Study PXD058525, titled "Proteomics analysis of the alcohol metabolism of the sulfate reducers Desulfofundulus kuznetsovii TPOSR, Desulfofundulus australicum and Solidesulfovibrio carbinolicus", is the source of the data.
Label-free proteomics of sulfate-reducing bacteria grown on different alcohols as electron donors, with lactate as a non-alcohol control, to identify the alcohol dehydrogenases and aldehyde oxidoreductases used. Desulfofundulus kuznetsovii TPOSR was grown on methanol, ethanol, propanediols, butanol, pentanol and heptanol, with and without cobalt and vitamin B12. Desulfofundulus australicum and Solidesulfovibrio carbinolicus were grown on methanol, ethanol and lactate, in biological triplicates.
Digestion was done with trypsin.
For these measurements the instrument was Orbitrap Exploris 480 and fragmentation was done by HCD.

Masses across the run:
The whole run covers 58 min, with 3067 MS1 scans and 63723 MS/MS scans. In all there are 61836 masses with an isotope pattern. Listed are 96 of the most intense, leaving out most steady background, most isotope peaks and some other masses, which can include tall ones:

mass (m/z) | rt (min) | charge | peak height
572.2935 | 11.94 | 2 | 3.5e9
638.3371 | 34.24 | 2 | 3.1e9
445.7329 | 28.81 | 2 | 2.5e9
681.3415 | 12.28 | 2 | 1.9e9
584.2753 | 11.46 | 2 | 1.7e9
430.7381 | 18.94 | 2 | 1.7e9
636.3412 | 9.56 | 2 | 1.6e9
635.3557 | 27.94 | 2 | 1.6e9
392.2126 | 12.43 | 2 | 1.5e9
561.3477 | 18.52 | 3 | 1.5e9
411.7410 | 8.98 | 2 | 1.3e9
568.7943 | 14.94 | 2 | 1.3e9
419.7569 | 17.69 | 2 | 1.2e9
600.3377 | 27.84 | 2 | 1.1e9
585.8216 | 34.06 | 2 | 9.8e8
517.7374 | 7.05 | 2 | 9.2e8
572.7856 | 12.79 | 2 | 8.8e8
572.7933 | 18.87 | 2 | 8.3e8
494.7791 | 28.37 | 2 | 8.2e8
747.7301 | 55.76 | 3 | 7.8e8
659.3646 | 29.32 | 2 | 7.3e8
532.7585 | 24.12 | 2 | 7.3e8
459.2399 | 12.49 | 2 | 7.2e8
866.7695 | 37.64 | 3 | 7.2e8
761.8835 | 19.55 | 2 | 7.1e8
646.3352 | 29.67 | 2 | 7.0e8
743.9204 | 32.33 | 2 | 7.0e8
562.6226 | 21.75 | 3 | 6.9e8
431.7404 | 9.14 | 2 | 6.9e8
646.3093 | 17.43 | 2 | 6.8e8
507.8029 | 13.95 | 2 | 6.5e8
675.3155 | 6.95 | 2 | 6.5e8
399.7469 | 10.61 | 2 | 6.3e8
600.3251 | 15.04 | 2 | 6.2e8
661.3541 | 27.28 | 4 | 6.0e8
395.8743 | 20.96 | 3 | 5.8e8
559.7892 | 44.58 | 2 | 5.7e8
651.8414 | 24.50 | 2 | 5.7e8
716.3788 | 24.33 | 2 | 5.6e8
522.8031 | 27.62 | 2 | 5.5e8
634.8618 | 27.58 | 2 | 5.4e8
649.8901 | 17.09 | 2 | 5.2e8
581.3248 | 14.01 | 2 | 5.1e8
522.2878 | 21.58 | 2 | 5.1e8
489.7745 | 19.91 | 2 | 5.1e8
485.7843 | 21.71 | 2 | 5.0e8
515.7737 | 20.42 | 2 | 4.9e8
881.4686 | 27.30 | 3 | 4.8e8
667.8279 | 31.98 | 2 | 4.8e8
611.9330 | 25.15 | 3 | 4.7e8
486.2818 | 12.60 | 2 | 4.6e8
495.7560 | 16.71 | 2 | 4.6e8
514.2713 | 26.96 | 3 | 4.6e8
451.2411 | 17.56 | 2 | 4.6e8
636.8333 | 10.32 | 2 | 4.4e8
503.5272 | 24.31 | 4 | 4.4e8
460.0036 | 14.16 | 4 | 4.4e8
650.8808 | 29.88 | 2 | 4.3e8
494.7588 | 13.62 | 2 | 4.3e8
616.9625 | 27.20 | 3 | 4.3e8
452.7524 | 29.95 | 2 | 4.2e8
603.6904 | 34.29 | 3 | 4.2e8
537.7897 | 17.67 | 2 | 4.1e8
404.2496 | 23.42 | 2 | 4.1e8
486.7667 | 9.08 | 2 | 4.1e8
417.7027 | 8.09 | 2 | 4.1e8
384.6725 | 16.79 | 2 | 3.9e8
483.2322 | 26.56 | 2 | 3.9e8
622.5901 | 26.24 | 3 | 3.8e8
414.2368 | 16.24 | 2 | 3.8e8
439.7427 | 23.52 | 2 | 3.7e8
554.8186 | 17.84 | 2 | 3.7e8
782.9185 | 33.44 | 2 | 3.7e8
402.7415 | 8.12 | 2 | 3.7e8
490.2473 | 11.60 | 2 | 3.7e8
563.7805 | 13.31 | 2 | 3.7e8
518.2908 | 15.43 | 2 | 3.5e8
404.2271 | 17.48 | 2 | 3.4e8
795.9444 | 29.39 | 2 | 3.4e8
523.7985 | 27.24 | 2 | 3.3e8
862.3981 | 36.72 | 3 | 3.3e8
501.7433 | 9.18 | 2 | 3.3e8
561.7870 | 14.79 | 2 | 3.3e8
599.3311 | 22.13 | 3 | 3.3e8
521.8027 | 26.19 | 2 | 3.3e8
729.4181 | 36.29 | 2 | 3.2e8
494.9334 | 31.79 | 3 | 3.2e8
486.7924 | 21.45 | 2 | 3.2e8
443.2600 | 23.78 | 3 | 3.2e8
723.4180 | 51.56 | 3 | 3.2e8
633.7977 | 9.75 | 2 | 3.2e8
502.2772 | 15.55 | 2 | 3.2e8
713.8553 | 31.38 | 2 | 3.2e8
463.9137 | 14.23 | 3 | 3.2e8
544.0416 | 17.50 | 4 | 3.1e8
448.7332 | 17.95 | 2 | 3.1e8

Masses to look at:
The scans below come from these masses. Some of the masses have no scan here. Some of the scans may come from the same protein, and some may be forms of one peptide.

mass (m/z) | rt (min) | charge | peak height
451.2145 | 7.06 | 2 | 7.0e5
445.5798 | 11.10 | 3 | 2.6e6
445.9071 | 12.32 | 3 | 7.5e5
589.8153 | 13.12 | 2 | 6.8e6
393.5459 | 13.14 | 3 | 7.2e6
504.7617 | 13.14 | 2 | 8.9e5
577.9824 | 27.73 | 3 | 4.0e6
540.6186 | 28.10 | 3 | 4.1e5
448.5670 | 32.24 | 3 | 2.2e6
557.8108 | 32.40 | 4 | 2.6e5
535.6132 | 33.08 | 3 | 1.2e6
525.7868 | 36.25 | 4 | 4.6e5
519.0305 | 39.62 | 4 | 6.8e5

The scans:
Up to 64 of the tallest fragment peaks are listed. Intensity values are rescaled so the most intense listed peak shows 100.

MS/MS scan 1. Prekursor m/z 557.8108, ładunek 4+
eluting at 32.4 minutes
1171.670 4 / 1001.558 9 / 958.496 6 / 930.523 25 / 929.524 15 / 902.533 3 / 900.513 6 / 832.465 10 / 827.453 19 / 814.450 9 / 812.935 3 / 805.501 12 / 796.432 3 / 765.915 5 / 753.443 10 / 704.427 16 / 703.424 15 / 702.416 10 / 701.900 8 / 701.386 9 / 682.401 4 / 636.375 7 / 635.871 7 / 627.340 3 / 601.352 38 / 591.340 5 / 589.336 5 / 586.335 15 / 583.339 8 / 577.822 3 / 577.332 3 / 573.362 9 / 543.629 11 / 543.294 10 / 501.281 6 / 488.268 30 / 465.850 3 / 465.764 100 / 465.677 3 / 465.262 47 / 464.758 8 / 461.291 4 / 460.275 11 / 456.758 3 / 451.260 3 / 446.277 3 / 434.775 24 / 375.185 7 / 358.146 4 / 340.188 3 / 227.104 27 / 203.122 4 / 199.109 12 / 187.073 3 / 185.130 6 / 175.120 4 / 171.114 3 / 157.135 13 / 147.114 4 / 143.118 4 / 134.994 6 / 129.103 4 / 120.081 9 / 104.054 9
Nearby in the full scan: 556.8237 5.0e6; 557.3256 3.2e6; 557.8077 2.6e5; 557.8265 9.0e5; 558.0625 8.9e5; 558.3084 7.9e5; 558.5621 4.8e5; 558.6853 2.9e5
Annotation: b5 601.352; b4 488.268; b7 827.453; y11++ 586.335; a4 460.275; y15+++ 13C 543.629; y15+++ 543.294; y7 753.443; y9 1001.558; immonium M 104.054; y15++ 814.450; y13++ 701.386; immonium F 120.081; a5 573.362; y5 583.339; b3 375.185; y12++ 13C 636.375; y12++ 635.871; y8 900.513; y9++ 501.281; b8 958.496; y14++ 765.915; y11 1171.670; y1 147.114; y1-H2O 129.103; y6 682.401; PEM internal 358.146; y11-NH3++ 577.822; LPE internal 340.188; y4 446.277; y11-H2O++ 577.332
Proposed peptides:
1. RSMILPEMVGLTFAVHNGKK (prob. 99%)
Protein: Small ribosomal subunit protein uS19 (rpsS, A0A4P6I3I0, Solidesulfovibrio carbinolicus)

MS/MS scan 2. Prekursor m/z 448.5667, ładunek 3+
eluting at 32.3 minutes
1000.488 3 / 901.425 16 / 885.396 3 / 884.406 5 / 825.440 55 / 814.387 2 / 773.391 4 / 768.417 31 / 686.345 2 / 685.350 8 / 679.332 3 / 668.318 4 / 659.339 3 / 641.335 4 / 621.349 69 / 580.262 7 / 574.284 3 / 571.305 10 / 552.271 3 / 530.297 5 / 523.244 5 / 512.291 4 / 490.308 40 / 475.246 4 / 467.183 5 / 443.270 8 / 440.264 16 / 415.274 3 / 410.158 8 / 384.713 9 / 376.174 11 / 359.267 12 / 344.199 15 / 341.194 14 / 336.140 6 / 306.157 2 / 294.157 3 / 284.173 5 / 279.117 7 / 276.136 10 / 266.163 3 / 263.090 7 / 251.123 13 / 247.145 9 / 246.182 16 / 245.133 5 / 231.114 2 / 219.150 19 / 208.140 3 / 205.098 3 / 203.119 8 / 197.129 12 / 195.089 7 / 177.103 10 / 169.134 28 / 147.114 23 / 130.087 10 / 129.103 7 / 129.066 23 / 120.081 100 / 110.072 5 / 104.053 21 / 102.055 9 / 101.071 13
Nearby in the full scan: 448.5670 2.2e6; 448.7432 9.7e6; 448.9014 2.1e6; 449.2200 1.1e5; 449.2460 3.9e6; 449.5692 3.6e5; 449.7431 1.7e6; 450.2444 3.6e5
Annotation: immonium F 120.081; a2 169.134; y1 147.114; immonium M 104.053; VF-CO internal 219.150; y8 901.425; y4 440.264; b3 344.199; y3 341.194; b2 197.129; y5 571.305; y1-NH3 130.087; immonium E 102.055; VF internal 247.145; b4 443.270; y6 685.350; GH internal 195.089; y1-H2O 129.103; immonium H 110.072; y8-NH3 884.406; y2 284.173; b5 530.297; b7 773.391; y6-NH3 668.318; b5-H2O 512.291; b6-H2O 641.335; VGH internal 294.157; y2-H2O 266.163; a4 415.274; y9 1000.488; y10++ 574.284; b6 659.339; y7 814.387
Proposed peptides:
1. PVFVSENMVGHK (prob. 99%)
Protein: Small ribosomal subunit protein uS19 (rpsS, A0A4P6I3I0, Solidesulfovibrio carbinolicus)

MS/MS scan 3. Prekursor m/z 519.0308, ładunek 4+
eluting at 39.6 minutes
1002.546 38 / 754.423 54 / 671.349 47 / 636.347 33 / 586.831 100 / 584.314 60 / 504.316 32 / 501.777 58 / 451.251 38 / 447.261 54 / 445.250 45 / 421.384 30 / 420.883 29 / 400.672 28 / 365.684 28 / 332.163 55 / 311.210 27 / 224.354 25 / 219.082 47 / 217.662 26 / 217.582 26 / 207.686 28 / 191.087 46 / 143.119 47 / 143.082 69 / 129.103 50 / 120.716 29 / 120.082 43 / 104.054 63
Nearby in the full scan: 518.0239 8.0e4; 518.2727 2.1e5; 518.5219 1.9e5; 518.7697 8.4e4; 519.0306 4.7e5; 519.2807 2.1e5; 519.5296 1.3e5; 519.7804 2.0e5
Annotation: y11++ 586.831; immonium M 104.054; y5 584.314; y9++ 501.777; b3 332.163; y4 447.261; y7 754.423; y1-H2O 129.103; b6 671.349; b2 219.082; a2 191.087; b4 445.250; immonium F 120.082; y9 1002.546; y8++ 451.251
Proposed peptides:
1. SMILPEMVGLTFAVHN[Deamidated]GKK (prob. 95%)
Protein: Small ribosomal subunit protein uS19 (rpsS, A0A4P6I3I0, Solidesulfovibrio carbinolicus)

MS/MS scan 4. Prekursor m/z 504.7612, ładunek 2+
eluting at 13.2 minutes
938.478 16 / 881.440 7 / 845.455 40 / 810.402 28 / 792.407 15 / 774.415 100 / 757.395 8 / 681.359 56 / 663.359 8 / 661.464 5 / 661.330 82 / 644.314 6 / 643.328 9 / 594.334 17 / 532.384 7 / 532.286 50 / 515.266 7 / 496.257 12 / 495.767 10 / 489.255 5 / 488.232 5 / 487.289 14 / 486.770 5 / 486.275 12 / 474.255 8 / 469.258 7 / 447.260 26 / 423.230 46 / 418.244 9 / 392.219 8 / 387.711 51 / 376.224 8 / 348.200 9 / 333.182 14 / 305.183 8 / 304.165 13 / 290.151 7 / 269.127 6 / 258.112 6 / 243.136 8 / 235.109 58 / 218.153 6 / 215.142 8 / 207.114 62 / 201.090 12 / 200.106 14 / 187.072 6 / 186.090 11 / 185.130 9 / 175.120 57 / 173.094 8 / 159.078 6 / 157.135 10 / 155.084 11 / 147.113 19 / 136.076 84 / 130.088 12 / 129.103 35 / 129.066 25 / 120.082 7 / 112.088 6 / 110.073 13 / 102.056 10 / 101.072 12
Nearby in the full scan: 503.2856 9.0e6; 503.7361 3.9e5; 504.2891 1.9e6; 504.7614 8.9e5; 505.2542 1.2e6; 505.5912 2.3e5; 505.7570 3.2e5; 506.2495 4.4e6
Annotation: y6 774.415; immonium Y 136.076; y5 661.330; a2 207.114; b2 235.109; y1 175.120; y6++ 387.711; y4 532.286; y7++ 423.230; y7 845.455; AL-CO internal 157.135; immonium E 102.056; y3 418.244; AL internal 185.130; LE internal 243.136; LE-CO internal 215.142; y6-NH3 757.395; y2 290.151; immonium R-NH3 112.088
Proposed peptides:
1. YALENKDR (prob. 99%)
Protein: Small ribosomal subunit protein uS19 (rpsS, A0A4P6I3I0, Solidesulfovibrio carbinolicus)

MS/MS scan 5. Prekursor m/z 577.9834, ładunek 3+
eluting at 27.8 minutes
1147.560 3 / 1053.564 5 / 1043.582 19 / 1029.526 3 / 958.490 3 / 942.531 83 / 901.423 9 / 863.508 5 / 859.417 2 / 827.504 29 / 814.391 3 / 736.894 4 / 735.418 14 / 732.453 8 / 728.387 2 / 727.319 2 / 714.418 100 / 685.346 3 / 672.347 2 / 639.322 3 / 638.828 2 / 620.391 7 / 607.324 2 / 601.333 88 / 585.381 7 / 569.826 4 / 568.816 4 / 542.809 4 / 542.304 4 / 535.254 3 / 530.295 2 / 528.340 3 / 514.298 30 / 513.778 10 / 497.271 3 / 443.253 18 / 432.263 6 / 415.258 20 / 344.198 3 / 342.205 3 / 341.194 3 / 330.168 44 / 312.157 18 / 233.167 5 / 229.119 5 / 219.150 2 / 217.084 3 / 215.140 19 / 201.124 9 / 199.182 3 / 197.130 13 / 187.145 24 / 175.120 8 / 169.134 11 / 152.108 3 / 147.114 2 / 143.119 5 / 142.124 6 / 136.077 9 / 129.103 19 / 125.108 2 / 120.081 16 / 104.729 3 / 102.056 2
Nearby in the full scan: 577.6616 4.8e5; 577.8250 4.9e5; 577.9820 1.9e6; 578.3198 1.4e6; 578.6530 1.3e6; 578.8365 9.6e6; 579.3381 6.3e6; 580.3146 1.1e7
Against scan 2, this peptide measures about 388.25 Da heavier. The peaks in common include that scan's y1, y3, y6, y7 and y8. Moved by the same mass: scan 2's b2 to 585.381 (b5 here), b3 to 732.453 (b6 here).
Annotation: y1-H2O 129.103; immonium F 120.081; y8 901.423; b6 732.453; b5 585.381; y6 685.346; y10 1147.560; y3 341.194; y7 814.391; y12++ 672.347; immonium E 102.056; y1 147.114
Proposed peptides:
1. KFIPVFVSENMVGHK (prob. 90%)
Protein: Small ribosomal subunit protein uS19 (rpsS, A0A4P6I3I0, Solidesulfovibrio carbinolicus)

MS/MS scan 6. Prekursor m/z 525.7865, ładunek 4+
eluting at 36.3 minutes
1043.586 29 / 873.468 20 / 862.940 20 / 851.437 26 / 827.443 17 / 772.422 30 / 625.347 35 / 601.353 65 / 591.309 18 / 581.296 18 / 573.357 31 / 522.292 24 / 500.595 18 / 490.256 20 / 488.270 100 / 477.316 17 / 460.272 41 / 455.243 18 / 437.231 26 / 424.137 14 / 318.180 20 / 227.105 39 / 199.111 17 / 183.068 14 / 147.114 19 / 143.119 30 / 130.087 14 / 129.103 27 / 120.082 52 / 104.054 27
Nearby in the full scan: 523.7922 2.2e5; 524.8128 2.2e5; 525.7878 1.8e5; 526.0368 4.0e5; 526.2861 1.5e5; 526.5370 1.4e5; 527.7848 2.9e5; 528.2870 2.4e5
Against scan 1, this peptide measures about 128.10 Da lighter. The peaks in common include scan 1's b4, b5, b7 and y1. Moved by the same mass: scan 1's y4 to 318.180 (y3 here), y5 to 455.243 (y4 here), y7 to 625.347 (y6 here), y8 to 772.422 (y7 here), y9 to 873.468 (y8 here).
Annotation: b4 488.270; b5 601.353; immonium F 120.082; a4 460.272; PE internal 227.105; y6 625.347; a5 573.357; y7 772.422; y10 1043.586; immonium M 104.054; y1-H2O 129.103; y8++ 437.231; y10++ 522.292; y8 873.468; y3 318.180; y1 147.114; y4 455.243; y14+++ 500.595; PE-CO internal 199.111; b7 827.443; y1-NH3 130.087
Proposed peptides:
1. RSMILPEMVGLTFAVHNGK (prob. 99%)
Protein: Small ribosomal subunit protein uS19 (rpsS, A0A4P6I3I0, Solidesulfovibrio carbinolicus)

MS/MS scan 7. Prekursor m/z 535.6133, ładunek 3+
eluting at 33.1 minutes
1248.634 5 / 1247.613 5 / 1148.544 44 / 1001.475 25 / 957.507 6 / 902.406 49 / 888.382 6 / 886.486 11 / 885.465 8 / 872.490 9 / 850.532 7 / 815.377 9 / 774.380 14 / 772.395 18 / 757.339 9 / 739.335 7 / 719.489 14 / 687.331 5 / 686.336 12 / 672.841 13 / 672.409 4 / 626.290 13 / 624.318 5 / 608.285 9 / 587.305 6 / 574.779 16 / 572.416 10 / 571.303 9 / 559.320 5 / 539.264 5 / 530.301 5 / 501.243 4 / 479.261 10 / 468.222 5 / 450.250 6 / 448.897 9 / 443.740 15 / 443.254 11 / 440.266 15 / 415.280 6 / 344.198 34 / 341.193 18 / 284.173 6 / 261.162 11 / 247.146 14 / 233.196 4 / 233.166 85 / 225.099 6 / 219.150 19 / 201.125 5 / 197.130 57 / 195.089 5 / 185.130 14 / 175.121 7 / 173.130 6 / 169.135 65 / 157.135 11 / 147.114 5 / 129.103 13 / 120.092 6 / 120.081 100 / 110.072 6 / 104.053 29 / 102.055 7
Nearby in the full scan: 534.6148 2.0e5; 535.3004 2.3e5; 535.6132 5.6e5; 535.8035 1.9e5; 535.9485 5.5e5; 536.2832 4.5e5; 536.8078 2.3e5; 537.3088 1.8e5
Against scan 2, the neutral mass is about 261.14 Da heavier. Shared peaks include scan 2's y1, y2, y3, y4 and y5.
Annotation: immonium F 120.081; a2 233.166; PV-CO internal 169.135; PV internal 197.130; y8 902.406; y10 1148.544; PVF internal 344.198; immonium M 104.053; y9 1001.475; VF-CO internal 219.150; y3 341.193; y10++ 574.779; y4 440.266; VF internal 247.146; y12++ 672.841; y1-H2O 129.103; y6 686.336; b2 261.162; y7 815.377; y12+++ 448.897; y5 571.303; immonium E 102.055; immonium H 110.072; y2 284.173; y1 147.114; GH internal 195.089; y11 1247.613; y11++ 624.318; PVFVS internal 530.301; y9++ 501.243
Proposed peptides:
1. FIPVFVSEN[Deamidated]MVGHK (prob. 99%)
Protein: Small ribosomal subunit protein uS19 (rpsS, A0A4P6I3I0, Solidesulfovibrio carbinolicus)

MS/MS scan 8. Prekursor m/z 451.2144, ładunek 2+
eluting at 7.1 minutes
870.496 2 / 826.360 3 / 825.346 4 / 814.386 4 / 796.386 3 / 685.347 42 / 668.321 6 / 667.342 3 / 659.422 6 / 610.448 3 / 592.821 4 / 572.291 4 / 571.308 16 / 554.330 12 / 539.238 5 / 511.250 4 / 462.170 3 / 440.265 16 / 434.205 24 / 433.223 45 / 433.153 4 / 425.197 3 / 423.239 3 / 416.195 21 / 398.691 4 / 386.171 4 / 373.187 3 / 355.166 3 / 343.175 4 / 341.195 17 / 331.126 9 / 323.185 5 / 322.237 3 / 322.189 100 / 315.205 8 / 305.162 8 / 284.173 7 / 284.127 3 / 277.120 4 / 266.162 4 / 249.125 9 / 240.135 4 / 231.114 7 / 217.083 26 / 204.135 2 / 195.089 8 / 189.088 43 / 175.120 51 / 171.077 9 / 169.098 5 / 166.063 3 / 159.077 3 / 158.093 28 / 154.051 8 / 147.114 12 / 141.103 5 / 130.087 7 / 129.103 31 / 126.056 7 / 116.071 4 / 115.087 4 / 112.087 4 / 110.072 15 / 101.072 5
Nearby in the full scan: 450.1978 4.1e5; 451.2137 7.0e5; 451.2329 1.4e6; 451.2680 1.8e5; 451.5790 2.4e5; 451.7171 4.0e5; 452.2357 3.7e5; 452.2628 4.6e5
Relative to scan 2, the neutral mass is about 442.26 Da lighter. Recurring here: scan 2's y1, y2, y3, y4, y5, y6 and y7. Moved by the same mass: that scan's b7 to 331.126 (b3 here).
Annotation: a2 189.088; y6 685.347; y1-H2O 129.103; b2 217.083; y3 341.195; y4 440.265; y5 571.308; immonium H 110.072; y1 147.114; b3 331.126; y2 284.173; y1-NH3 130.087; y6-NH3 668.321; y3-H2O 323.185; y7 814.386; y2-H2O 266.162; y6++ 343.175; y7-H2O++ 398.691; y7-H2O 796.386; b4 462.170; MVGH internal 425.197; y4-NH3 423.239
Proposed peptides:
1. SENMVGHK (prob. 99%)
Protein: Small ribosomal subunit protein uS19 (rpsS, A0A4P6I3I0, Solidesulfovibrio carbinolicus)

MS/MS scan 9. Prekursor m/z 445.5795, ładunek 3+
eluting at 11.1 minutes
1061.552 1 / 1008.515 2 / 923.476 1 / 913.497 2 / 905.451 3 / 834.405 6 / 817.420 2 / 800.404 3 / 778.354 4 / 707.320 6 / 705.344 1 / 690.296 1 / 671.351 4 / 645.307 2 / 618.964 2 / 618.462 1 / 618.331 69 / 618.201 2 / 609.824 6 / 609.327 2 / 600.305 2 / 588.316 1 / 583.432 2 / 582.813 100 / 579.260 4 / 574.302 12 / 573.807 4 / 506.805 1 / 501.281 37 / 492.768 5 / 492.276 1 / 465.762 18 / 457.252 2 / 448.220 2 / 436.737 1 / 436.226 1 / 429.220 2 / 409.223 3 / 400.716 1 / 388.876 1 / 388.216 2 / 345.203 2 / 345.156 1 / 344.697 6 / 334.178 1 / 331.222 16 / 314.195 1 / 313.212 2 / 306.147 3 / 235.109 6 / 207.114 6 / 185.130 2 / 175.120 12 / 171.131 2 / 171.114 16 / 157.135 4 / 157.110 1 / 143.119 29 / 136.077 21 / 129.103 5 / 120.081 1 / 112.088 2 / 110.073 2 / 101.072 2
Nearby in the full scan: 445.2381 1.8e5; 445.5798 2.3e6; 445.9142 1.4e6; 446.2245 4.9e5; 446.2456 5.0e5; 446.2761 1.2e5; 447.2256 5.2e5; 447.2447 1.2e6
Annotation: y9++ 582.813; y10++ 618.331; y8++ 501.281; a2 143.119; immonium Y 136.077; y7++ 465.762; y2 331.222; b2 171.114; y1 175.120; y9-NH3++ 574.302; AY internal 235.109; AY-CO internal 207.114; y5++ 344.697; y10-NH3++ 609.824; y8-NH3++ 492.768; y9-H2O++ 573.807; y6++ 409.223; AYA internal 306.147; y6-NH3 800.404; y7-NH3++ 457.252; y10-H2O++ 609.327; y2-H2O 313.212; immonium R-NH3 112.088; y3-NH3 429.220; y7-NH3 913.497; b3 334.178; b8-NH3++ 436.737; y2-NH3 314.195; y9+++ 388.876; y1-H2O 157.110; y8-H2O++ 492.276
Proposed peptides:
1. VAYALENKDRR (prob. 99%)
Protein: Small ribosomal subunit protein uS19 (rpsS, A0A4P6I3I0, Solidesulfovibrio carbinolicus)
Probably co-isolated: LAQMDASR (2+), giving b2 185.130; y4 448.220; y5 579.260; y6 707.320; y7 778.354

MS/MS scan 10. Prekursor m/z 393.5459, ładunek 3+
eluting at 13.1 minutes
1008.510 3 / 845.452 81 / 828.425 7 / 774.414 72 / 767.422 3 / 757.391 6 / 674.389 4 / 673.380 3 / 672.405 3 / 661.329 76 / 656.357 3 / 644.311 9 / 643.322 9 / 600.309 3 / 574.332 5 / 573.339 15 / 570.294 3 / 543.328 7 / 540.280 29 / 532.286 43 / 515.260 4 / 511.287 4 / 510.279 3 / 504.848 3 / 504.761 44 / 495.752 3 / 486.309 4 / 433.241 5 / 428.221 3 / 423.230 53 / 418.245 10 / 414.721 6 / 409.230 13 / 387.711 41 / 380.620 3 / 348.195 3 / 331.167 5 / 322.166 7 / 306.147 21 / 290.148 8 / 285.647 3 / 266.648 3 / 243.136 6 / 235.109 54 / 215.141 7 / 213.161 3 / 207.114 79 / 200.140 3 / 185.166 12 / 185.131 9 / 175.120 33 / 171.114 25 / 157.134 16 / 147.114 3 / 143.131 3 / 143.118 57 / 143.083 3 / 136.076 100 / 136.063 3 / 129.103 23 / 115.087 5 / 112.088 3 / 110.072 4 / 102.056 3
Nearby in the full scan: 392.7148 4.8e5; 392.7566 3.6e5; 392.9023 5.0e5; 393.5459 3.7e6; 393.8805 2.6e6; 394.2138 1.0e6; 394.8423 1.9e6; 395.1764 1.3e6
Against scan 9, this peptide measures about 156.10 Da lighter. The peaks in common include that scan's b2 and y1. Shifted by that mass, divided by the ion's charge: scan 9's y5++ to 266.648 (y4++ here), y6++ to 331.167 (y5++ here), y7++ to 387.711 (y6++ here), y8++ to 423.230 (y7++ here), y9++ to 504.761 (y8++ here).
Annotation: immonium Y 136.076; y7 845.452; AY-CO internal 207.114; y5 661.329; y6 774.414; a2 143.118; AY internal 235.109; y7++ 423.230; y8++ 504.761; y4 532.286; y6++ 387.711; y1 175.120; y9++ 540.280; b2 171.114; AYA internal 306.147; AL-CO internal 157.134; y3 418.245; AL internal 185.131; y5-H2O 643.322; y2 290.148; y7-NH3 828.425; y5-H2O++ 322.166; LE-CO internal 215.141; y6-NH3 757.391; y7-NH3++ 414.721; LE internal 243.136; y5++ 331.167; y4-NH3 515.260; y8 1008.510; YAL internal 348.195; immonium E 102.056; y8-H2O++ 495.752; immonium R-NH3 112.088; y4++ 266.648
Proposed peptides:
1. VAYALENKDR (prob. 99%)
Protein: Small ribosomal subunit protein uS19 (rpsS, A0A4P6I3I0, Solidesulfovibrio carbinolicus)

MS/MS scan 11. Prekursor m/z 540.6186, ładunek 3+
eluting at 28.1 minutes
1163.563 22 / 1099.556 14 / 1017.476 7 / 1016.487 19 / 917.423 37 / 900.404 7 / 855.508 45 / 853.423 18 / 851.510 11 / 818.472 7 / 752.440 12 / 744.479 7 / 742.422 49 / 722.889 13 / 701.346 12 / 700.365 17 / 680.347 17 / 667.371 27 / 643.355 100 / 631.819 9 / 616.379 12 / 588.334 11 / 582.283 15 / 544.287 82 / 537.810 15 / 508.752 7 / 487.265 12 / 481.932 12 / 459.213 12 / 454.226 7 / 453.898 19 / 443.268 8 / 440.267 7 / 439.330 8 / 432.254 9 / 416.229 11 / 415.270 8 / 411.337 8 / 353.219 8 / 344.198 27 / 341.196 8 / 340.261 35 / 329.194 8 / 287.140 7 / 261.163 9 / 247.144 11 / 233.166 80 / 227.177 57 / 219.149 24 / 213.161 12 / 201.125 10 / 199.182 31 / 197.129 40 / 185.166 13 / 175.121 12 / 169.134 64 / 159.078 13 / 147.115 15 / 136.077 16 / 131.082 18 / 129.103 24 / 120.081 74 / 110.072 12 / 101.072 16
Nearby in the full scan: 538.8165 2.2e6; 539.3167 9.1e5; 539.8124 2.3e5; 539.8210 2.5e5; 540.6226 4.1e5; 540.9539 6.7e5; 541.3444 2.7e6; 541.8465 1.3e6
Compared with scan 7, the neutral mass is about 15.02 Da heavier. Recurring here: that scan's b2, y1, y3 and y4. Shifted by that mass, divided by the ion's charge: scan 7's y6 to 701.346, y8 to 917.423, y9 to 1016.487, y9++ to 508.752, y10 to 1163.563.
Annotation: a2 233.166; immonium F 120.081; y8 917.423; PVF internal 344.198; y1-H2O 129.103; y10 1163.563; y9 1016.487; y12+++ 453.898; y8-CH4SO 853.423; y12++ 680.347; y10++ 582.283; y1 147.115; y10-CH4SO 1099.556; y8++ 459.213; y6 701.346; immonium H 110.072; b2 261.163; y11++ 631.819; PVFV internal 443.268; y3 341.196; y9++ 508.752; y4 440.267; y8-NH3 900.404
Proposed peptides:
1. FIPVFVSENM[Oxidation]VGHK (prob. 99%)
Protein: Small ribosomal subunit protein uS19 (rpsS, A0A4P6I3I0, Solidesulfovibrio carbinolicus)

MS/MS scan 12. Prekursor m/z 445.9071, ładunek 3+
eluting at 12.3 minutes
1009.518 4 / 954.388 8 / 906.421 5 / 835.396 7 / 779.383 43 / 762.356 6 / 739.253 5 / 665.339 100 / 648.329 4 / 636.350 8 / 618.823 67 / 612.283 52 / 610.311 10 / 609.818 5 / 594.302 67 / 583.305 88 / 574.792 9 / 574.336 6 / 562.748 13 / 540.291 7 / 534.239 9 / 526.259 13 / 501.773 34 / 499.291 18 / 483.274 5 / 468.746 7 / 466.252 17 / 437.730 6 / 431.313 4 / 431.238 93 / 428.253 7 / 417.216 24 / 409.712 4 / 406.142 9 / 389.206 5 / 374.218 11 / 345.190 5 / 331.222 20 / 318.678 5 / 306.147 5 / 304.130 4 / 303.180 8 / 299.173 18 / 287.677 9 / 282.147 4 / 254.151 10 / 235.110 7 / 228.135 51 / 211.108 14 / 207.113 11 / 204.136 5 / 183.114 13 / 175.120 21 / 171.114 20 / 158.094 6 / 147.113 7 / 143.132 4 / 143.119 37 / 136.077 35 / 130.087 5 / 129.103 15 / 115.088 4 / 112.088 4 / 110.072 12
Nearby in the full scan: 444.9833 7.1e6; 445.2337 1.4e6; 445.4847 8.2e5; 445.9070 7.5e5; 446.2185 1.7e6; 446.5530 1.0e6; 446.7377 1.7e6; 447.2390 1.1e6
Relative to scan 9, the neutral mass is about 0.98 Da heavier. Shared peaks include that scan's b2, y1 and y2. Shifted by that mass, divided by the ion's charge: scan 9's y5++ to 345.190, y6++ to 409.712, y7++ to 466.252, y8++ to 501.773, y9++ to 583.305.
Annotation: y9++ 583.305; y10++ 618.823; a2 143.119; immonium Y 136.077; y8++ 501.773; y1 175.120; b2 171.114; y2 331.222; y7++ 466.252; y10-NH3++ 610.311; y9-NH3++ 574.792; y4++ 287.677; y1-NH3 158.094; y5++ 345.190; y9+++ 389.206; AYA internal 306.147; y10-H2O++ 609.818; y6++ 409.712; immonium R-NH3 112.088
Proposed peptides:
1. VAYALEN[Deamidated]KDRR (prob. 99%)
Protein: Small ribosomal subunit protein uS19 (rpsS, A0A4P6I3I0, Solidesulfovibrio carbinolicus)

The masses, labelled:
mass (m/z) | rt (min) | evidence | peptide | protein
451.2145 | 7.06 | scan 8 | SENMVGHK | rpsS
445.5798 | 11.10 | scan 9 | VAYALENKDRR | rpsS
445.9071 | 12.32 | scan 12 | VAYALEN[Deamidated]KDRR | rpsS
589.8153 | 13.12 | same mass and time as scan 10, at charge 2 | VAYALENKDR | rpsS
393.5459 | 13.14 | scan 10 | VAYALENKDR | rpsS
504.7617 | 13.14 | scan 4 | YALENKDR | rpsS
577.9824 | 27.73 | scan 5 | KFIPVFVSENMVGHK | rpsS
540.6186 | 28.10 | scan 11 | FIPVFVSENM[Oxidation]VGHK | rpsS
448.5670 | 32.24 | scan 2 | PVFVSENMVGHK | rpsS
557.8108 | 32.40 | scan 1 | RSMILPEMVGLTFAVHNGKK | rpsS
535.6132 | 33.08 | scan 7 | FIPVFVSEN[Deamidated]MVGHK | rpsS
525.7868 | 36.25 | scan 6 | RSMILPEMVGLTFAVHNGK | rpsS
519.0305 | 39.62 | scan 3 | SMILPEMVGLTFAVHN[Deamidated]GKK | rpsS

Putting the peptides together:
- Scans 1, 2, 3, 4, 5, 6, 7, 8, 9, 10, 11 and 12: 10 peptides of Small ribosomal subunit protein uS19 (rpsS, A0A4P6I3I0, Solidesulfovibrio carbinolicus). These scans cover residues 19-29 and 37-70 of its 93 residues.